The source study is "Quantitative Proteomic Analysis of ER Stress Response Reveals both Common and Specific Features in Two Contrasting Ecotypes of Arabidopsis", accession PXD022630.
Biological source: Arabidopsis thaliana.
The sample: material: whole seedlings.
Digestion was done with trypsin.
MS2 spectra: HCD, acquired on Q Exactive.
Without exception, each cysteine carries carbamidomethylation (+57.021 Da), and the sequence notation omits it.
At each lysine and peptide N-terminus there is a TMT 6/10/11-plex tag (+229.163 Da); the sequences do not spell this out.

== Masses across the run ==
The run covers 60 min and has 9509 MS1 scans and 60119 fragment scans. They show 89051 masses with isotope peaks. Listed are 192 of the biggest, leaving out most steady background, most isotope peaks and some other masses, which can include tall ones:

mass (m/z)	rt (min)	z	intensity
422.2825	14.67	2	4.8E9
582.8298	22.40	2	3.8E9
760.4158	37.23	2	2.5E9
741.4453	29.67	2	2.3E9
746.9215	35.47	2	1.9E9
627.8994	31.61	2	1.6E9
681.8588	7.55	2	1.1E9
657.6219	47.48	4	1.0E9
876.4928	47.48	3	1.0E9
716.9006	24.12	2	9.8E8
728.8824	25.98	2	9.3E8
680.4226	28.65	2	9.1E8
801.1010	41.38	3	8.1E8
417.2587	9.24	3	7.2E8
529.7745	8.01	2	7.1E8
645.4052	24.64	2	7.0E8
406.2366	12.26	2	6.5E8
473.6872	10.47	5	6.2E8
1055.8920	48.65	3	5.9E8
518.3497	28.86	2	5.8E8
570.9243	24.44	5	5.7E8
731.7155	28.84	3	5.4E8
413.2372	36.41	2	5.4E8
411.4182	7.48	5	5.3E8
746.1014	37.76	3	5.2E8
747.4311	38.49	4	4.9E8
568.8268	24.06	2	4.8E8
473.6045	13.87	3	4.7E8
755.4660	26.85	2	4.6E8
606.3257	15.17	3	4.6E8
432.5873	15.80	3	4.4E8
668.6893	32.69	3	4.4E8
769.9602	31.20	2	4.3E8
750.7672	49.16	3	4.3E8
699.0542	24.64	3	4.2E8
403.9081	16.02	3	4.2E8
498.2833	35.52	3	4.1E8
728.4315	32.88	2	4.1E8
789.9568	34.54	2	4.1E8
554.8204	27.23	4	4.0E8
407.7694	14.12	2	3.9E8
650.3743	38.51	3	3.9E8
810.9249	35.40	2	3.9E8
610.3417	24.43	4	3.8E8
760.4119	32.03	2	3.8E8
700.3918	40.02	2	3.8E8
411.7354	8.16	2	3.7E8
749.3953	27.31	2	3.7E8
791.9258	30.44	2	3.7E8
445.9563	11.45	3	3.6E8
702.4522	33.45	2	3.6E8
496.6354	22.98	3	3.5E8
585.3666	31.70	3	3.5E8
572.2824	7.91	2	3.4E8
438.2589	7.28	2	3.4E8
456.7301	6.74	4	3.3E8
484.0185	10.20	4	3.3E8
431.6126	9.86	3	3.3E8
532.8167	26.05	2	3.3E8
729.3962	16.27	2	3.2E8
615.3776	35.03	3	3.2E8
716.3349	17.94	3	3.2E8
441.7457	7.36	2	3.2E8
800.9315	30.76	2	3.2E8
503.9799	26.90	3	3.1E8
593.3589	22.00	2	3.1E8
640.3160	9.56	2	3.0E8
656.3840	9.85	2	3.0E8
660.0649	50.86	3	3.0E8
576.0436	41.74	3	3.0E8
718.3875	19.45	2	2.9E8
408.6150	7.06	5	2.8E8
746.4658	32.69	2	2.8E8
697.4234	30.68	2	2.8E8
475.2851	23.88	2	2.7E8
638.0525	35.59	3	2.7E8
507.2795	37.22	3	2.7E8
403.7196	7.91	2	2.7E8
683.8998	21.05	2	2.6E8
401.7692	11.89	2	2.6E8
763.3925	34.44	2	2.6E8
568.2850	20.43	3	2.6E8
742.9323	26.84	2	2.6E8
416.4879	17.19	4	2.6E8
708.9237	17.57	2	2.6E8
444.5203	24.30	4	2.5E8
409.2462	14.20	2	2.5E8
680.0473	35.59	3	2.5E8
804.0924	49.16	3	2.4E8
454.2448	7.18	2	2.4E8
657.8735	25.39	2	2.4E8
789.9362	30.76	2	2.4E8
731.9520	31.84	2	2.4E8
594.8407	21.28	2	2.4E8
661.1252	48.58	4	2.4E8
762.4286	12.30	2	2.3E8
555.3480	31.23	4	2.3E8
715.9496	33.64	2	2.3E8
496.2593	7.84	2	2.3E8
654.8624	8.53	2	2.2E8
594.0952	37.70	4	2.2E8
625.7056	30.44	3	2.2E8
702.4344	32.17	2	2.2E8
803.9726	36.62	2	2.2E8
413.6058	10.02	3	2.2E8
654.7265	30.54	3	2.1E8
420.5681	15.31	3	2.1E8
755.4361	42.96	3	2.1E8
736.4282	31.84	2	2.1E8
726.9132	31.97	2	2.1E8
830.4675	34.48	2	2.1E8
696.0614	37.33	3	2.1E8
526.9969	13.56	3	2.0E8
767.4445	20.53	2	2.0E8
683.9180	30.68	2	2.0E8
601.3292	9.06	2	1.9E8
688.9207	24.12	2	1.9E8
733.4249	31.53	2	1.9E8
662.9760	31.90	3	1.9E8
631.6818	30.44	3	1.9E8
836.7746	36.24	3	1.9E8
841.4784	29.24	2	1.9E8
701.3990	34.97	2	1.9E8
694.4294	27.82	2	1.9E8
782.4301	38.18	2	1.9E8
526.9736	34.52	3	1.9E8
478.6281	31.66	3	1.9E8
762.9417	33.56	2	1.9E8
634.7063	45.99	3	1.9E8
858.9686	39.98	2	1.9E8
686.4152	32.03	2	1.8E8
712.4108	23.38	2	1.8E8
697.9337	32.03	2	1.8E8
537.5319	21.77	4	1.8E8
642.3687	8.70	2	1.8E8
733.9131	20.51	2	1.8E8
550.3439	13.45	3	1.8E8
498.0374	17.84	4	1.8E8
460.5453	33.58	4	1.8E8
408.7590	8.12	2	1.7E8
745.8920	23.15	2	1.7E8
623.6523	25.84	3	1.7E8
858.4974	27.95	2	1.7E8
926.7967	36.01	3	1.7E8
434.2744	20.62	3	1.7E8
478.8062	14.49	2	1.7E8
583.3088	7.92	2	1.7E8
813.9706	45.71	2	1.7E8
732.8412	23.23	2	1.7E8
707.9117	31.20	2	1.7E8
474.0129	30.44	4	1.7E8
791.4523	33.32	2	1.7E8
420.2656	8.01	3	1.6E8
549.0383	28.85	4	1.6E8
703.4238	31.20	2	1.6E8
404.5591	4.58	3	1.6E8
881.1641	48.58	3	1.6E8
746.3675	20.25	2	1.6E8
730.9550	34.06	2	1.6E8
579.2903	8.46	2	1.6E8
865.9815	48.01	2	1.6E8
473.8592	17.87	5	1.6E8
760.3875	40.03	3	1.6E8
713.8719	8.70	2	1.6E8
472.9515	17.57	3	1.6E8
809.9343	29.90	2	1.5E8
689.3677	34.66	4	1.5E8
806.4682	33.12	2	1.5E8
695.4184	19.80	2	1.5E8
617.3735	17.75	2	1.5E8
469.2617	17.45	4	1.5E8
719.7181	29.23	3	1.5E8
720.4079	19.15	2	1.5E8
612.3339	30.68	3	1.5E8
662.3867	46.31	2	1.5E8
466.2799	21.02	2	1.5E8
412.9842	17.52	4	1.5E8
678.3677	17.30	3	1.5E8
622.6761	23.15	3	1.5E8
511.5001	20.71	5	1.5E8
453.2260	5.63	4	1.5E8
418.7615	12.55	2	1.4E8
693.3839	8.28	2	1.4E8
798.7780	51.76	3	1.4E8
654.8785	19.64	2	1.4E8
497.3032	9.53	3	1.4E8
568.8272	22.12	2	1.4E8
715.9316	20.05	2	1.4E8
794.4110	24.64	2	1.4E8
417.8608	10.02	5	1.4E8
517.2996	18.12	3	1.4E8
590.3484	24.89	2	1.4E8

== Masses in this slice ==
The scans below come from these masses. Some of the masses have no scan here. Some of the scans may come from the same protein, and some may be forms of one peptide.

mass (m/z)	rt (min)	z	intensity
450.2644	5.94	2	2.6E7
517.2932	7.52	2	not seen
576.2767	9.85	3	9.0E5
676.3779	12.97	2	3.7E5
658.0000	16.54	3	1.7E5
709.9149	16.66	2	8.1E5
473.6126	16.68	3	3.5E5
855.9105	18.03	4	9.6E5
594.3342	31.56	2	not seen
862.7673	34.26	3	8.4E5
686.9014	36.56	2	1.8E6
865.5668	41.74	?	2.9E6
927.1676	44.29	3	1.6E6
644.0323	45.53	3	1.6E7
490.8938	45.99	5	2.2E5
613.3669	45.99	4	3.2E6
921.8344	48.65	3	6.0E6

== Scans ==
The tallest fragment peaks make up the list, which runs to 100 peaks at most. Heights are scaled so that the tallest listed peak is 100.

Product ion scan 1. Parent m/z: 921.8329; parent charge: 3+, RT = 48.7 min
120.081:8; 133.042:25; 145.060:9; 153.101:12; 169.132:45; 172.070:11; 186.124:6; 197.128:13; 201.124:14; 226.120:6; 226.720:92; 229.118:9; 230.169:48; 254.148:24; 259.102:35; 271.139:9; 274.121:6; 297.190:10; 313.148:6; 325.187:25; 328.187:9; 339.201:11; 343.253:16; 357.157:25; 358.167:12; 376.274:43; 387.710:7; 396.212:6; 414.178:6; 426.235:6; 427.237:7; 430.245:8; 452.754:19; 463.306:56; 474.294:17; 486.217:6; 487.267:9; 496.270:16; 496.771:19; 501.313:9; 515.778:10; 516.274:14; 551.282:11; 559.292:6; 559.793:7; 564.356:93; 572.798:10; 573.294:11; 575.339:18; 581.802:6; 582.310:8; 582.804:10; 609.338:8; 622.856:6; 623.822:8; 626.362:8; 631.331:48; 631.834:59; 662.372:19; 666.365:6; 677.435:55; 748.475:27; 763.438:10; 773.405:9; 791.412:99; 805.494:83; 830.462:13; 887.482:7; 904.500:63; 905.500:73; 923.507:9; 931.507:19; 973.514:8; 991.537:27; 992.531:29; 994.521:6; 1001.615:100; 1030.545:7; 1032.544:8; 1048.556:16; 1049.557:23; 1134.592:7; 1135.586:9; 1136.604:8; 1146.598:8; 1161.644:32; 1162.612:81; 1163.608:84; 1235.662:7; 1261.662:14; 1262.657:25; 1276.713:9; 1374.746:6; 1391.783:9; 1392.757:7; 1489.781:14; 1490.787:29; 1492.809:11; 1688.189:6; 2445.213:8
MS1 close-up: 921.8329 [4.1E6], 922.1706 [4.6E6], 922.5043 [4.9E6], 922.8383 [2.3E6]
Matches:
1. LMTSELSGNVIDICPVGALTSK (99%)
From: NADH dehydrogenase [ubiquinone] iron-sulfur protein 1, mitochondrial (EMB1467, Q9FGI6)
Fragment annotation: y1 376.274, y2 463.306, y3 564.356, y4 677.435, y5 748.475, y6 805.494, y8 1001.615, y8²⁺ 501.313, y9 1161.644, b1 343.253, b2 474.294, b3 575.339, b4 662.372, b5 791.412, b6 904.500, b7 991.537, b8 1048.556, b10 1261.662, b11 1374.746, b12 1489.781, y20-H2O²⁺ 1136.604, b5-H2O 773.405, b7-H2O 973.514, b8-H2O 1030.545, internal SG 145.060, internal PV-CO 169.132, internal GN 172.070, internal PV 197.128, internal LS 201.124, internal ID 229.118, internal PVG 254.148, internal SGN 259.102, internal GNV 271.139, internal IC 274.121, internal PVGA 325.187, internal VID 328.187, internal CPV 357.157, internal SGNV 358.167, internal CPVG 414.178, imm. C(cam) 133.042, whole tag 230.169, b7+i 992.531

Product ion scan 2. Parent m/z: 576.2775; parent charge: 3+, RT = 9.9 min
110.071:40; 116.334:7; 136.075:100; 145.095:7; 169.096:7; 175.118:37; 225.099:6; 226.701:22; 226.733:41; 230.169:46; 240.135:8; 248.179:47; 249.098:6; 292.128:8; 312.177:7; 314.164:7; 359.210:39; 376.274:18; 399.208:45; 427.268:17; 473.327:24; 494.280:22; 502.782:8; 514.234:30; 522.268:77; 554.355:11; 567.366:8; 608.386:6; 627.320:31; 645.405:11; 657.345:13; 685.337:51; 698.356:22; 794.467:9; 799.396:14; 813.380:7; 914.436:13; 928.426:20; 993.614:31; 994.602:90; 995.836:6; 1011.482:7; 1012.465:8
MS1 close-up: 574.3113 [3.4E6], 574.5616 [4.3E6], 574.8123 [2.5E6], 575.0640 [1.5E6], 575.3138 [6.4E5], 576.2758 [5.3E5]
Matches:
1. EYYQDTALDSHR (99%)
From: Red chlorophyll catabolite reductase, chloroplastic (RCCR, Q8LDU4)
Fragment annotation: y1 175.118, y2 312.177, y3 399.208, y4 514.234, y5 627.320, y5²⁺ 314.164, y6 698.356, y7 799.396, y8 914.436, b1 359.210, b2 522.268, b3 685.337, b4 813.380, b5 928.426, b6-H2O 1011.482, b6-NH3 1012.465, a2 494.280, a3 657.345, internal SH 225.099, internal YQ 292.128, imm. H 110.071, imm. Y 136.075, whole tag 230.169

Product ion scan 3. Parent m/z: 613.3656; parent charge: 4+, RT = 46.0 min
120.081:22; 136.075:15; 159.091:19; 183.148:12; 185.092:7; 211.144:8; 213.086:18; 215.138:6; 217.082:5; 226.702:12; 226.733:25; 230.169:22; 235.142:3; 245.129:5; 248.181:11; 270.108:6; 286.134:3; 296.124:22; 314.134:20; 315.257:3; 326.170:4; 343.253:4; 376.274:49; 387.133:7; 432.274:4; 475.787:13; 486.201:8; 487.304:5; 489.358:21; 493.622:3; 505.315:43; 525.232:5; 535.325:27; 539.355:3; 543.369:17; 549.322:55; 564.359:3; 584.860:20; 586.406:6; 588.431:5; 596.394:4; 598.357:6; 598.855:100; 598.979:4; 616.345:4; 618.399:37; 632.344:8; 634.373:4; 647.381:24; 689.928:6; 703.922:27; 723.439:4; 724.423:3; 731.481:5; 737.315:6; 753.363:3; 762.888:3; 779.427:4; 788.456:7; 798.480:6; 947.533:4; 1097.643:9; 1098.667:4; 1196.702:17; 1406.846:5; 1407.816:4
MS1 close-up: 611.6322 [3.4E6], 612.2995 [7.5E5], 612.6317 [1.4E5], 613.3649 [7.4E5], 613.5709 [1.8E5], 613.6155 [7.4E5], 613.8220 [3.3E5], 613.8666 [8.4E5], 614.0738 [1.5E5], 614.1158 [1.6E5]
Matches:
1. KFESFVPIPDTLLEK (99%)
From: Protein STABILIZED1 (STA1, Q9ZT71)
Fragment annotation: y1 376.274, y2 505.315, y3 618.399, y4 731.481, b3²⁺ 432.274, b4²⁺ 475.787, b5 1097.643, b5²⁺ 549.322, b6 1196.702, b6²⁺ 598.855, b7²⁺ 647.381, b8 1406.846, b8²⁺ 703.922, y2-H2O 487.304, internal PI-CO 183.148, internal PD-CO 185.092, internal PI 211.144, internal PD 213.086, internal TL 215.138, internal ES 217.082, internal PDT-H2O 296.124, internal PDT 314.134, internal IPD 326.170, imm. F 120.081, whole tag 230.169

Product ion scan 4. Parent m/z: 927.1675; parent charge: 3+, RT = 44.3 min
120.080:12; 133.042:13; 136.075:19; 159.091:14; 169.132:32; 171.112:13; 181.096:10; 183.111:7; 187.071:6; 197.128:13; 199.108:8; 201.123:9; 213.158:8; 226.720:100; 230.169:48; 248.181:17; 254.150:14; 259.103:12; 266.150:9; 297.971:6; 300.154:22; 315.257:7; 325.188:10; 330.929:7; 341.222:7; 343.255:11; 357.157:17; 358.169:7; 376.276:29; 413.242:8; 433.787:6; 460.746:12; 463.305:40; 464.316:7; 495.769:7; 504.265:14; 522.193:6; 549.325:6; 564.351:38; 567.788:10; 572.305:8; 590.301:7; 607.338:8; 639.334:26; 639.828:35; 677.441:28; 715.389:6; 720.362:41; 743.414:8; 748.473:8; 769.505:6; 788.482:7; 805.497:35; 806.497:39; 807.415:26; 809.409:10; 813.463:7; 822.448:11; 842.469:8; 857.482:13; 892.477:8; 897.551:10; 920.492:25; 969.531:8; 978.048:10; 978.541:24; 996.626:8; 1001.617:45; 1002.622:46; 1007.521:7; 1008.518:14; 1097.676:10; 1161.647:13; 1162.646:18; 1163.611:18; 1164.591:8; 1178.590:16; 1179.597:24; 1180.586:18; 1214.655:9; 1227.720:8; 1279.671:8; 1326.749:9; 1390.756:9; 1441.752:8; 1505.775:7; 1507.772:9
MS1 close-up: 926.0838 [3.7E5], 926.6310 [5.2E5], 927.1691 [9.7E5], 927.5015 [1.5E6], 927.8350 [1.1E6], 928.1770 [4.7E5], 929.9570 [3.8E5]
Relative to scan 1, this peptide measures about 16.00 Da heavier. Shared peaks include scan 1's y1, y2, y3, y4, y5, y6, y8 and y9. Moved by the same mass: that scan's b5 to 807.415, b6 to 920.492, b7 to 1007.521, b11 to 1390.756, b12 to 1505.775.
Matches:
1. LM(+15.99)TSELSGNVIDICPVGALTSK (99%)
From: NADH dehydrogenase [ubiquinone] iron-sulfur protein 1, mitochondrial (EMB1467, Q9FGI6)
Fragment annotation: y1 376.276, y2 463.305, y3 564.351, y4 677.441, y5 748.473, y6 805.497, y8 1001.617, y9 1161.647, b1 343.255, b5 807.415, b6 920.492, b7 1007.521, b9 1178.590, b11 1390.756, b12 1505.775, y6-NH3 788.482, y12-NH3²⁺ 743.414, y17-H2O²⁺ 978.048, y17-NH3²⁺ 978.541, b11-CH4SO 1326.749, b12-CH4SO 1441.752, a1 315.257, internal PVG 254.150, internal SGN 259.103, internal PVGA 325.188, internal VGAL 341.222, internal CPV 357.157, internal SGNV 358.169, imm. C(cam) 133.042, whole tag 230.169, y8+i 1002.622, y9+i 1162.646

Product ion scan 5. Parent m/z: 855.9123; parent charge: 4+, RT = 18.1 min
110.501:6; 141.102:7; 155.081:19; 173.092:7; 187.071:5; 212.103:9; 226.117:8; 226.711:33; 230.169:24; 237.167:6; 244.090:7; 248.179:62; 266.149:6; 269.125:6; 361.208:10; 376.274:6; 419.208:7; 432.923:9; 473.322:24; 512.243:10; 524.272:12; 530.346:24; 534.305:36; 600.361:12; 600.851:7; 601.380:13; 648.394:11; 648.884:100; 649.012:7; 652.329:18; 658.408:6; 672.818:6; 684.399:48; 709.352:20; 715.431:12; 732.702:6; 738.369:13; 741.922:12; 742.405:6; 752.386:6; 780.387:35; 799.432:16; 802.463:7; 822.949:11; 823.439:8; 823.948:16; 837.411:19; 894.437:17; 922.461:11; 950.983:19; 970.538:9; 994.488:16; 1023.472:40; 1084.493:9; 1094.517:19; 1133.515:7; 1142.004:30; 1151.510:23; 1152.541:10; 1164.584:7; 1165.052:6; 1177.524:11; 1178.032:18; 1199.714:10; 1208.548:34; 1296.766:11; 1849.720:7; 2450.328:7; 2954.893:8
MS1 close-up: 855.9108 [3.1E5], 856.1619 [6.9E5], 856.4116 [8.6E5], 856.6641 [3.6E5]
Matches: no reliable match

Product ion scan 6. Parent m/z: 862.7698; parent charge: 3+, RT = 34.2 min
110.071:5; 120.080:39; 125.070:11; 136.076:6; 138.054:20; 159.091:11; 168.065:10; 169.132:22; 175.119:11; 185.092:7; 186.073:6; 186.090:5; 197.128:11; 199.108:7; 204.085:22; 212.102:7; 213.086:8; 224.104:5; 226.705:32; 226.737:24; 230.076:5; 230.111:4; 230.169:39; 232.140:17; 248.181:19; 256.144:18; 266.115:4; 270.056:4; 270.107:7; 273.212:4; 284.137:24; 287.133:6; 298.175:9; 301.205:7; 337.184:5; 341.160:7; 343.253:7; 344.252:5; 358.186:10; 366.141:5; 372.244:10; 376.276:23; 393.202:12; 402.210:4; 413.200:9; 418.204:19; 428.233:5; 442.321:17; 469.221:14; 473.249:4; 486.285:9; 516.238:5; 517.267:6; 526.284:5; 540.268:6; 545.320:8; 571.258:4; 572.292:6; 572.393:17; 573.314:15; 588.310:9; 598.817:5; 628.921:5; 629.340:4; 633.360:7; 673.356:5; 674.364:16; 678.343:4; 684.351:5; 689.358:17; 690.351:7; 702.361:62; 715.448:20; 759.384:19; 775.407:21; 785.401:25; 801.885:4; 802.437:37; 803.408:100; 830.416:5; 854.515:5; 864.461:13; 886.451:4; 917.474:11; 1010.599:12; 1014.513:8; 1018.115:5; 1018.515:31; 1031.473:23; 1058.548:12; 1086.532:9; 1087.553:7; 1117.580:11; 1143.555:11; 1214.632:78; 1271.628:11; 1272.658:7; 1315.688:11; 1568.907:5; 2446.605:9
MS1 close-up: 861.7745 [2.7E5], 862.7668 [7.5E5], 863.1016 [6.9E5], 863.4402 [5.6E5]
Matches:
1. AAGGSETPWGQTPVTDLTAVGEGR (99%)
From: Protein STABILIZED1 (STA1, Q9ZT71)
Fragment annotation: y1 175.119, y2 232.140, y4 418.204, y5 517.267, y6 588.310, y7 689.358, y8 802.437, y9 917.474, y10 1018.515, y11 1117.580, y12 1214.632, y13 1315.688, b1 301.205, b2 372.244, b4 486.285, b5 573.314, b6 702.361, b7 803.408, b9 1086.532, b10 1143.555, b11 1271.628, y12-H2O²⁺ 598.817, b6-H2O 684.351, b7-H2O 785.401, a1 273.212, a2 344.252, a5 545.320, a6 674.364, a7 775.407, a9 1058.548, internal PV-CO 169.132, internal GQ 186.090, internal PV 197.128, internal TP 199.108, internal QT-H2O 212.102, internal QT 230.111, internal PW-CO 256.144, internal PW 284.137, internal GQT 287.133, internal TPV 298.175, internal PWG 341.160, internal PVTD 413.200, internal PWGQ 469.221, internal PVTDL 526.284, imm. W 159.091, whole tag 230.169, y7+i 690.351, b9+i 1087.553

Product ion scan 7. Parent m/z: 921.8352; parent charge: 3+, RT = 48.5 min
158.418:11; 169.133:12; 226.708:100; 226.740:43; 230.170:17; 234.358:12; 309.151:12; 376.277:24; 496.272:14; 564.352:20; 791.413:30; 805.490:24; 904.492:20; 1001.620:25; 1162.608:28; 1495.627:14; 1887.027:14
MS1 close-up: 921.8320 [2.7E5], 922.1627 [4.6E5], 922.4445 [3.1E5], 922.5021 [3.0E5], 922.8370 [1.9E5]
The same precursor as scan 1 and at about the same time. The peaks in common include that scan's b5, b6, y1, y3, y6 and y8.
Matches:
1. LMTSELSGNVIDICPVGALTSK (90%)
From: NADH dehydrogenase [ubiquinone] iron-sulfur protein 1, mitochondrial (EMB1467, Q9FGI6)
Fragment annotation: y1 376.277, y3 564.352, y6 805.490, y8 1001.620, b5 791.413, b6 904.492, b9 1162.608, whole tag 230.170

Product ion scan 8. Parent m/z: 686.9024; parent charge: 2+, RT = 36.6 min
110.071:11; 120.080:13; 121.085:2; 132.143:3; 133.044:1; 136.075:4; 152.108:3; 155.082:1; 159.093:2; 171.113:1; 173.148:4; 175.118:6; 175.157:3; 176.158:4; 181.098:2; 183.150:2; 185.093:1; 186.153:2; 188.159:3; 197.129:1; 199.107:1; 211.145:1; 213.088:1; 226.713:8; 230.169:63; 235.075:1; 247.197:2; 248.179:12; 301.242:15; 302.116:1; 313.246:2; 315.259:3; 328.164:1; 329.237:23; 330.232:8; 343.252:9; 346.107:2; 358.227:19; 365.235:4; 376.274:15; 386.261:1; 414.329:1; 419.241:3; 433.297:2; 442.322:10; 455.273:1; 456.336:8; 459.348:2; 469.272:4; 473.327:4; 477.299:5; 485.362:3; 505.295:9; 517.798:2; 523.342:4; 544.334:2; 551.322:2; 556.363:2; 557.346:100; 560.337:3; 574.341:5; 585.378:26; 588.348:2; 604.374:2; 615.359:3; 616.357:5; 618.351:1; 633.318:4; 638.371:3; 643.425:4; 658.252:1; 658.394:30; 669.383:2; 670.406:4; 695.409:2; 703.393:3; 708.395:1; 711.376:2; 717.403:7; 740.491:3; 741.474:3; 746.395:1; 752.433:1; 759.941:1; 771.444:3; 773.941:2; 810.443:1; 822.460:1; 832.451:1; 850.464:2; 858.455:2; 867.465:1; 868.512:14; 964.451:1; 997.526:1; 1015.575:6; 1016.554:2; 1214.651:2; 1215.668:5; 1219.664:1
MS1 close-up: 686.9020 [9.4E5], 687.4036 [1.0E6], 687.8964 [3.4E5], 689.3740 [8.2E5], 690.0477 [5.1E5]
Matches:
1. QFPTFFK (99%)
From: Protein STABILIZED1 (STA1, Q9ZT71)
Fragment annotation: y1 376.274, y2 523.342, y3 670.406, y4 771.444, y5 868.512, y6 1015.575, b1 358.227, b2 505.295, b4 703.393, b5 850.464, b6 997.526, b5-H2O 832.451, a1 330.232, a2 477.299, a5 822.460, imm. F 120.080, whole tag 230.169, imm. F+i 121.085

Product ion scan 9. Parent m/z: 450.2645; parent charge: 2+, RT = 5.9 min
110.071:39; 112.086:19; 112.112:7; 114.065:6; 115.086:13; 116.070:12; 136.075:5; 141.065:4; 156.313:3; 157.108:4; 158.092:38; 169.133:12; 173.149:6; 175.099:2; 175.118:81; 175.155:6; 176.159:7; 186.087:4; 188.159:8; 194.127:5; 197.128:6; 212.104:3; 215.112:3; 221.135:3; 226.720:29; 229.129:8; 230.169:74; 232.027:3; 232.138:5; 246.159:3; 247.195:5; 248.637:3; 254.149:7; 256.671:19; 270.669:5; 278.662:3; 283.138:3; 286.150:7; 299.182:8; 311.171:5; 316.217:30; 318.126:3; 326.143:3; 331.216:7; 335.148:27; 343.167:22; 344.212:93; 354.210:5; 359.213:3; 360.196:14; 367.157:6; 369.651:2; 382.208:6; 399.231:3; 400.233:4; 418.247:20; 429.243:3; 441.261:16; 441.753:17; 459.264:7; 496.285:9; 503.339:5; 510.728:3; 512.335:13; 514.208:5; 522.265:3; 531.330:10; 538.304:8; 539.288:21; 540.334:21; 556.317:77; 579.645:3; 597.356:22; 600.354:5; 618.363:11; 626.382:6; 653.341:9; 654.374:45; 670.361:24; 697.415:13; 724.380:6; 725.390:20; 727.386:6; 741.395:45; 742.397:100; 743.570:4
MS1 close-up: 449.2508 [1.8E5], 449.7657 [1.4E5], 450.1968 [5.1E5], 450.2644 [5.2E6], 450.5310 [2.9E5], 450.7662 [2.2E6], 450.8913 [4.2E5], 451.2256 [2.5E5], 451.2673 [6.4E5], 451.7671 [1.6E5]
Matches:
1. NPVGGAR (99%)
From: NADH dehydrogenase [ubiquinone] iron-sulfur protein 1, mitochondrial (EMB1467, Q9FGI6)
Fragment annotation: y1 175.118, y2 246.159, y4 360.196, y5 459.264, y6 556.317, y6²⁺ 278.662, b1 344.212, b2 441.261, b3 540.334, b4 597.356, b5 654.374, y1-H2O 157.108, y1-NH3 158.092, y2-NH3 229.129, y3-NH3 286.150, y4-NH3 343.167, y6-NH3 539.288, a1 316.217, a3 512.335, a5 626.382, p-NH3²⁺ 441.753, internal PV-CO 169.133, internal GGA 186.087, internal PV 197.128, internal PVG 254.149, internal PVGG 311.171, internal PVGGA 382.208, imm. R-NH3 112.086, whole tag 230.169

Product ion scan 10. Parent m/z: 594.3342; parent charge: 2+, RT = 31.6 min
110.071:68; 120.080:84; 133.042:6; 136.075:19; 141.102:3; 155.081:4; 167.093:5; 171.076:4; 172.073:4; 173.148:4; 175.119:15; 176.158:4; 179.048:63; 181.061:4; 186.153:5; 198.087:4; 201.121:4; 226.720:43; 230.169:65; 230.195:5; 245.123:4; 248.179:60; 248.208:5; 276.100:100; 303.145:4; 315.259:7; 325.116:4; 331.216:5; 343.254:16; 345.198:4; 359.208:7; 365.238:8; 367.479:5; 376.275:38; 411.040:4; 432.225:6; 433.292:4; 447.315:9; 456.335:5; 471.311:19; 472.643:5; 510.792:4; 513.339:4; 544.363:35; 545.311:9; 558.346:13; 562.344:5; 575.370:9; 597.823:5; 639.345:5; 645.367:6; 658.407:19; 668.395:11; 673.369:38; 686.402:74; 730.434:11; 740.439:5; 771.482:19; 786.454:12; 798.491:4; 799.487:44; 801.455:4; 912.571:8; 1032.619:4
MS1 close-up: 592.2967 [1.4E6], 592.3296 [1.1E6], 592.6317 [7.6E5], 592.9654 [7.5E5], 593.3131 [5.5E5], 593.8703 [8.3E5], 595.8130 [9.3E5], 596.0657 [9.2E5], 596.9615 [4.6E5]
Matches:
1. LQSQLLPC (99%)
From: Red chlorophyll catabolite reductase, chloroplastic (RCCR, Q8LDU4)
Fragment annotation: y1 179.048, y2 276.100, b1 343.254, b2 471.311, b3 558.346, b4 686.402, b5 799.487, b6 912.571, b4-H2O 668.395, a1 315.259, a4 658.407, a5 771.482, imm. C(cam) 133.042, whole tag 230.169

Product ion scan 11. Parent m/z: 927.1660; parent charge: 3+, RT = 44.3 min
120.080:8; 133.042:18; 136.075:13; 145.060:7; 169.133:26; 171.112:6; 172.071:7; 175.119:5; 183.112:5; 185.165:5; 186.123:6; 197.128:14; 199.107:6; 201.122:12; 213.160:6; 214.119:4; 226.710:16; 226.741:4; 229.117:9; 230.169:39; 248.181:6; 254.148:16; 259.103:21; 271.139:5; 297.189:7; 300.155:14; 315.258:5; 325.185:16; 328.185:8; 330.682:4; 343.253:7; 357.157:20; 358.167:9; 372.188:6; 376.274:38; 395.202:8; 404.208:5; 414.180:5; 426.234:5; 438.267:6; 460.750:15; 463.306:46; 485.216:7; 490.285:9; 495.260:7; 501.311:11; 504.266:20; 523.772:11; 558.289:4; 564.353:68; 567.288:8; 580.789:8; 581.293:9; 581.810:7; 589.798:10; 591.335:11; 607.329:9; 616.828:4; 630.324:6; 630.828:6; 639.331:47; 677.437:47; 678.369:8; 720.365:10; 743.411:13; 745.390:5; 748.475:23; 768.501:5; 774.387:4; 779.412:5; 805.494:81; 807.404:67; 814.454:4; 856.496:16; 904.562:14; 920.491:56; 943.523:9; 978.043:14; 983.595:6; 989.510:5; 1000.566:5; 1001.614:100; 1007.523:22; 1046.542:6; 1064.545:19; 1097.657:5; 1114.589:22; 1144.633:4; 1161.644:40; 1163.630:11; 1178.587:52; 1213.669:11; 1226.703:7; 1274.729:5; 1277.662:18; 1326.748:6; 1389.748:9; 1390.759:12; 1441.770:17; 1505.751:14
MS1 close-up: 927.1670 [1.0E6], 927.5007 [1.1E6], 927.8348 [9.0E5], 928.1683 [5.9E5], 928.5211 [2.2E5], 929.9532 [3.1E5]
Same precursor as scan 4 and at about the same time. Shared peaks include scan 4's y1, y2, y3, y4, y5, y6, y8 and y9.
Matches:
1. LM(+15.99)TSELSGNVIDICPVGALTSK (99%)
From: NADH dehydrogenase [ubiquinone] iron-sulfur protein 1, mitochondrial (EMB1467, Q9FGI6)
Fragment annotation: y1 376.274, y2 463.306, y3 564.353, y4 677.437, y5 748.475, y6 805.494, y7 904.562, y8 1001.614, y8²⁺ 501.311, y9 1161.644, y10 1274.729, y11 1389.748, b1 343.253, b2 490.285, b3 591.335, b4 678.369, b5 807.404, b6 920.491, b7 1007.523, b8 1064.545, b9 1178.587, b10 1277.662, y8-H2O 983.595, y12-NH3²⁺ 743.411, y17-H2O²⁺ 978.043, b6-CH4SO 856.496, b7-CH4SO 943.523, b7-H2O 989.510, b8-H2O 1046.542, b9-CH4SO 1114.589, b10-CH4SO 1213.669, b11-CH4SO 1326.748, b12-CH4SO 1441.770, a1 315.258, a5 779.412, internal SG 145.060, internal PV-CO 169.133, internal GN 172.071, internal LS-H2O 183.112, internal VI-CO 185.165, internal NV-CO 186.123, internal PV 197.128, internal LS 201.122, internal VI 213.160, internal NV 214.119, internal ID 229.117, internal PVG 254.148, internal SGN 259.103, internal GNV 271.139, internal PVGA 325.185, internal VID 328.185, internal CPV 357.157, internal SGNV 358.167, internal LSGN 372.188, internal CPVG 414.180, internal PVGAL 438.267, imm. C(cam) 133.042, whole tag 230.169, y11+i 1390.759

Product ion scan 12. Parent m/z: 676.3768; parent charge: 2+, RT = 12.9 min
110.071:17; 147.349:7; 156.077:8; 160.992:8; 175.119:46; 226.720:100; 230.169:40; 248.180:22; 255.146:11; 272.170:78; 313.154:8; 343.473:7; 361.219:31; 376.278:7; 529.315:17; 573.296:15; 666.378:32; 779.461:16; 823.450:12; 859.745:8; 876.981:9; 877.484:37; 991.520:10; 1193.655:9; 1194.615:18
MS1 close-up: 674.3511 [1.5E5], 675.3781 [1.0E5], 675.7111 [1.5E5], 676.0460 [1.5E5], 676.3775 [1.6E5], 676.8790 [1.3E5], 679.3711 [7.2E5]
Matches:
1. GLEHIPDSVR (99%)
From: Protein STABILIZED1 (STA1, Q9ZT71)
Fragment annotation: y1 175.119, y3 361.219, y5 573.296, y7 823.450, b3 529.315, b4 666.378, b5 779.461, imm. H 110.071, whole tag 230.169

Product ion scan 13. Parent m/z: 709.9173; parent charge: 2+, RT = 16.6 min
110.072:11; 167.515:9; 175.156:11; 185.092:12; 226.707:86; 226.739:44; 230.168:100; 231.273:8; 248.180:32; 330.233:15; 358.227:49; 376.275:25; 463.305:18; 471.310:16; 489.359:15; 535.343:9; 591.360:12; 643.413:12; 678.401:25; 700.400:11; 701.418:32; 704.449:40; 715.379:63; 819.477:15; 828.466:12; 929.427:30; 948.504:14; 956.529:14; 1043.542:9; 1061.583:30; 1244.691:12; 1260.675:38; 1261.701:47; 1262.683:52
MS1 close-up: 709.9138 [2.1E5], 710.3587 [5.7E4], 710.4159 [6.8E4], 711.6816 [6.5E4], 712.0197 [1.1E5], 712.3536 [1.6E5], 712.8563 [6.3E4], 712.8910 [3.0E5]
Matches:
1. QLEDLQSK (90%)
From: Disease resistance RPP13-like protein 4 (C24_LOCUS15338, A0A5S9XLD9)
Fragment annotation: y1 376.275, y2 463.305, y3 591.360, y4 704.449, y5 819.477, y6 948.504, y7 1061.583, b1 358.227, b2 471.310, b4 715.379, b5 828.466, b6 956.529, b7 1043.542, a1 330.233, p-NH3²⁺ 701.418, whole tag 230.168

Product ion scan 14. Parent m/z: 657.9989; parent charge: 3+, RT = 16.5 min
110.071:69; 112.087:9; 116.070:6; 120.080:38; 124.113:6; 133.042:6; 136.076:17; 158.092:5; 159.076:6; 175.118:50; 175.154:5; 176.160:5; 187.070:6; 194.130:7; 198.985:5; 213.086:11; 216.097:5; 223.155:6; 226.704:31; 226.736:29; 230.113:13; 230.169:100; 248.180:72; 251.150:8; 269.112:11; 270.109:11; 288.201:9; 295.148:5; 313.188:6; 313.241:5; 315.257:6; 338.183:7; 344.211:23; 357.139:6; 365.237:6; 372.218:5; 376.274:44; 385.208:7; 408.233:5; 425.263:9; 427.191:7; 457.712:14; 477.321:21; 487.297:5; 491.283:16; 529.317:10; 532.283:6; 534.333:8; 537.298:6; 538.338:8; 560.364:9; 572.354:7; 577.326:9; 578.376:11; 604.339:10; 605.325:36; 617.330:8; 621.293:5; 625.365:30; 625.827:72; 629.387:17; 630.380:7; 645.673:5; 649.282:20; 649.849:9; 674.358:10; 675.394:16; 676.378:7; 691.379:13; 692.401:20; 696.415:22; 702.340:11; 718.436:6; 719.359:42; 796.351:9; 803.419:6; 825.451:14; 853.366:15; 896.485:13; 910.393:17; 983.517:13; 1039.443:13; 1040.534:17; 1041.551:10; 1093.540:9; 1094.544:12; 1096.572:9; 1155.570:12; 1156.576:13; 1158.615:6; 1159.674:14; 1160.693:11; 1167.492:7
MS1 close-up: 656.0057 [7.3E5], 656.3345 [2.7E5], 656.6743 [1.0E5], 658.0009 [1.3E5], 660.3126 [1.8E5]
Matches:
1. NFNNPN(+0.98)GSAEASLHIR via the M+1 peak (90%)
From: Red chlorophyll catabolite reductase, chloroplastic (RCCR, Q8LDU4)
Fragment annotation: y1 175.118, y2 288.201, y3 425.263, y4 538.338, y5 625.365, y5²⁺ 313.188, y6 696.415, y7 825.451, y8 896.485, y9 983.517, y10 1040.534, y11 1155.570, b1 344.211, b2 491.283, b3 605.325, b4 719.359, y1-NH3 158.092, y3-NH3 408.233, b4-NH3 702.340, a3 577.326, internal GSA 216.097, internal PN(+0.98)G 270.109, internal SLH 338.183, internal PN(+0.98)GS 357.139, imm. H 110.071, imm. R-NH3 112.087, imm. F 120.080, whole tag 230.169, y10+i 1041.551, y11+i 1156.576

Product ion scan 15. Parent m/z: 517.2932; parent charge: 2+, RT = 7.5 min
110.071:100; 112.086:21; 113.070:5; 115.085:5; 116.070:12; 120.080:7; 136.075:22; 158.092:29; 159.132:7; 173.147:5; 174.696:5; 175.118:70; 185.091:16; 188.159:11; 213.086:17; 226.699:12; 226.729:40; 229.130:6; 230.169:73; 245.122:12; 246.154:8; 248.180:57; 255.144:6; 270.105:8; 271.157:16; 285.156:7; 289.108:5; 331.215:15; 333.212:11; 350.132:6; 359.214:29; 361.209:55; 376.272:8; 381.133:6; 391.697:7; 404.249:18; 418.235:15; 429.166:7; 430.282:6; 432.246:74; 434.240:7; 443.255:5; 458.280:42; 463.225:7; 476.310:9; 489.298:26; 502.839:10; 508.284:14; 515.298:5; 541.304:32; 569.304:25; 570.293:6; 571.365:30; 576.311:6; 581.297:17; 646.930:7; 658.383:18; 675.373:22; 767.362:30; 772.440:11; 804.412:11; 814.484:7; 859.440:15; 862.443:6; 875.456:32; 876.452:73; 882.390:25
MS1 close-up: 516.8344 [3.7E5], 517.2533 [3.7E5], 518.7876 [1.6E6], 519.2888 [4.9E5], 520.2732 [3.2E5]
Matches: not identified

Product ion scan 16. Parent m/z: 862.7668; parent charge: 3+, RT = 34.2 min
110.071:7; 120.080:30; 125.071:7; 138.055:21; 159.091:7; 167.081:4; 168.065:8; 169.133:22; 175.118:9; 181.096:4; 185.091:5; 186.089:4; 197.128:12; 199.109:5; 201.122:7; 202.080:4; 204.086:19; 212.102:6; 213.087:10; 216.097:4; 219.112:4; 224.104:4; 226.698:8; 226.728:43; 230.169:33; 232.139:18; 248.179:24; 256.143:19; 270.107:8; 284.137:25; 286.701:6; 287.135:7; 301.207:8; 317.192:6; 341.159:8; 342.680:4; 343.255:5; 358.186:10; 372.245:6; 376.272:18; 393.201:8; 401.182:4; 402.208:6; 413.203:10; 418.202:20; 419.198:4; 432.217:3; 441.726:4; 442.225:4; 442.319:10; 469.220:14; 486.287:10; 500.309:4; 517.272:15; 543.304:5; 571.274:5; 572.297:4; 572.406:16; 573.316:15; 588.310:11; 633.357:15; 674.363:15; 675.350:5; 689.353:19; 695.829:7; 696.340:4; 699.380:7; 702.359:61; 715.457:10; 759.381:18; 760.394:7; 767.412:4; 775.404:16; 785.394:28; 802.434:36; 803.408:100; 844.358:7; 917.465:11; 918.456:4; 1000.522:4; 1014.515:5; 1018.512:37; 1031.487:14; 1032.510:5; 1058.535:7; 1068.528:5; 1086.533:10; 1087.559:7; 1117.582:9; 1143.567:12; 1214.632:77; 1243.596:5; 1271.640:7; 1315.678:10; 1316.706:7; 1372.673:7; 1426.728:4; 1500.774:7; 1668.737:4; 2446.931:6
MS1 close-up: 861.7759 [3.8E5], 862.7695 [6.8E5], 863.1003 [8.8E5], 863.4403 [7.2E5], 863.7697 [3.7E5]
The same precursor as scan 6 and at about the same time. The peaks in common include scan 6's y6, y7, y8, y9, y10, y11, y12 and y13.
Matches:
1. AAGGSETPWGQTPVTDLTAVGEGR (99%)
From: Protein STABILIZED1 (STA1, Q9ZT71)
Fragment annotation: y1 175.118, y2 232.139, y3²⁺ 181.096, y4 418.202, y5 517.272, y6 588.310, y7 689.353, y8 802.434, y9 917.465, y10 1018.512, y11 1117.582, y12 1214.632, y13 1315.678, y15 1500.774, b1 301.207, b2 372.245, b4 486.287, b5 573.316, b6 702.359, b7 803.408, b9 1086.533, b10 1143.567, b12 1372.673, y4-NH3 401.182, y6-NH3 571.274, y14-NH3 1426.728, b7-H2O 785.394, b9-H2O 1068.528, a6 674.363, a7 775.404, a9 1058.535, internal PV-CO 169.133, internal GQ 186.089, internal PV 197.128, internal TP 199.109, internal VT 201.122, internal GGS 202.080, internal PW-CO 256.143, internal PW 284.137, internal GQT 287.135, internal PWG 341.159, internal PVTD 413.203, internal PWGQ 469.220, imm. W 159.091, whole tag 230.169, y4+i 419.198, y9+i 918.456

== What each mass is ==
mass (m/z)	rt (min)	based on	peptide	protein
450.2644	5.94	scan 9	NPVGGAR	EMB1467
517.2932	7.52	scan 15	unassigned	-
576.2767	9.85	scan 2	EYYQDTALDSHR	RCCR
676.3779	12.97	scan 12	GLEHIPDSVR	STA1
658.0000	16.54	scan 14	NFNNPN(+0.98)GSAEASLHIR via the M+1 peak	RCCR
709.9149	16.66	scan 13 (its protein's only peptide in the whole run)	QLEDLQSK	Disease resistance RPP13-like protein 4 (A0A5S9XLD9) (rests on one peptide)
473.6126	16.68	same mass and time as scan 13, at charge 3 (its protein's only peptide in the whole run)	QLEDLQSK	Disease resistance RPP13-like protein 4 (A0A5S9XLD9) (rests on one peptide)
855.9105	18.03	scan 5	unassigned	-
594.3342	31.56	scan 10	LQSQLLPC	RCCR
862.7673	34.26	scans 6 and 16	AAGGSETPWGQTPVTDLTAVGEGR	STA1
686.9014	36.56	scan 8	QFPTFFK	STA1
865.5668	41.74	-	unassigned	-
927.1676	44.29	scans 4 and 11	LM(+15.99)TSELSGNVIDICPVGALTSK	EMB1467
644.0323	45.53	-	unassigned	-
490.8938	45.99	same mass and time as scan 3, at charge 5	KFESFVPIPDTLLEK	STA1
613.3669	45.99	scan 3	KFESFVPIPDTLLEK	STA1
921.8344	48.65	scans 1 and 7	LMTSELSGNVIDICPVGALTSK	EMB1467

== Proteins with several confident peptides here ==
- Scans 1, 4, 7, 9 and 11: 2 peptides of NADH dehydrogenase [ubiquinone] iron-sulfur protein 1, mitochondrial (EMB1467, Q9FGI6). These scans cover residues 58-64 and 255-276 of its 748 residues.
- Scans 2, 10 and 14: 3 peptides of Red chlorophyll catabolite reductase, chloroplastic (RCCR, Q8LDU4). These scans cover residues 77-84, 92-107 and 184-195 of its 319 residues.
- Scans 3, 6, 8, 12 and 16: 4 peptides of Protein STABILIZED1 (STA1, Q9ZT71). These scans cover residues 271-285, 302-325, 474-483 and 789-795 of its 1029 residues.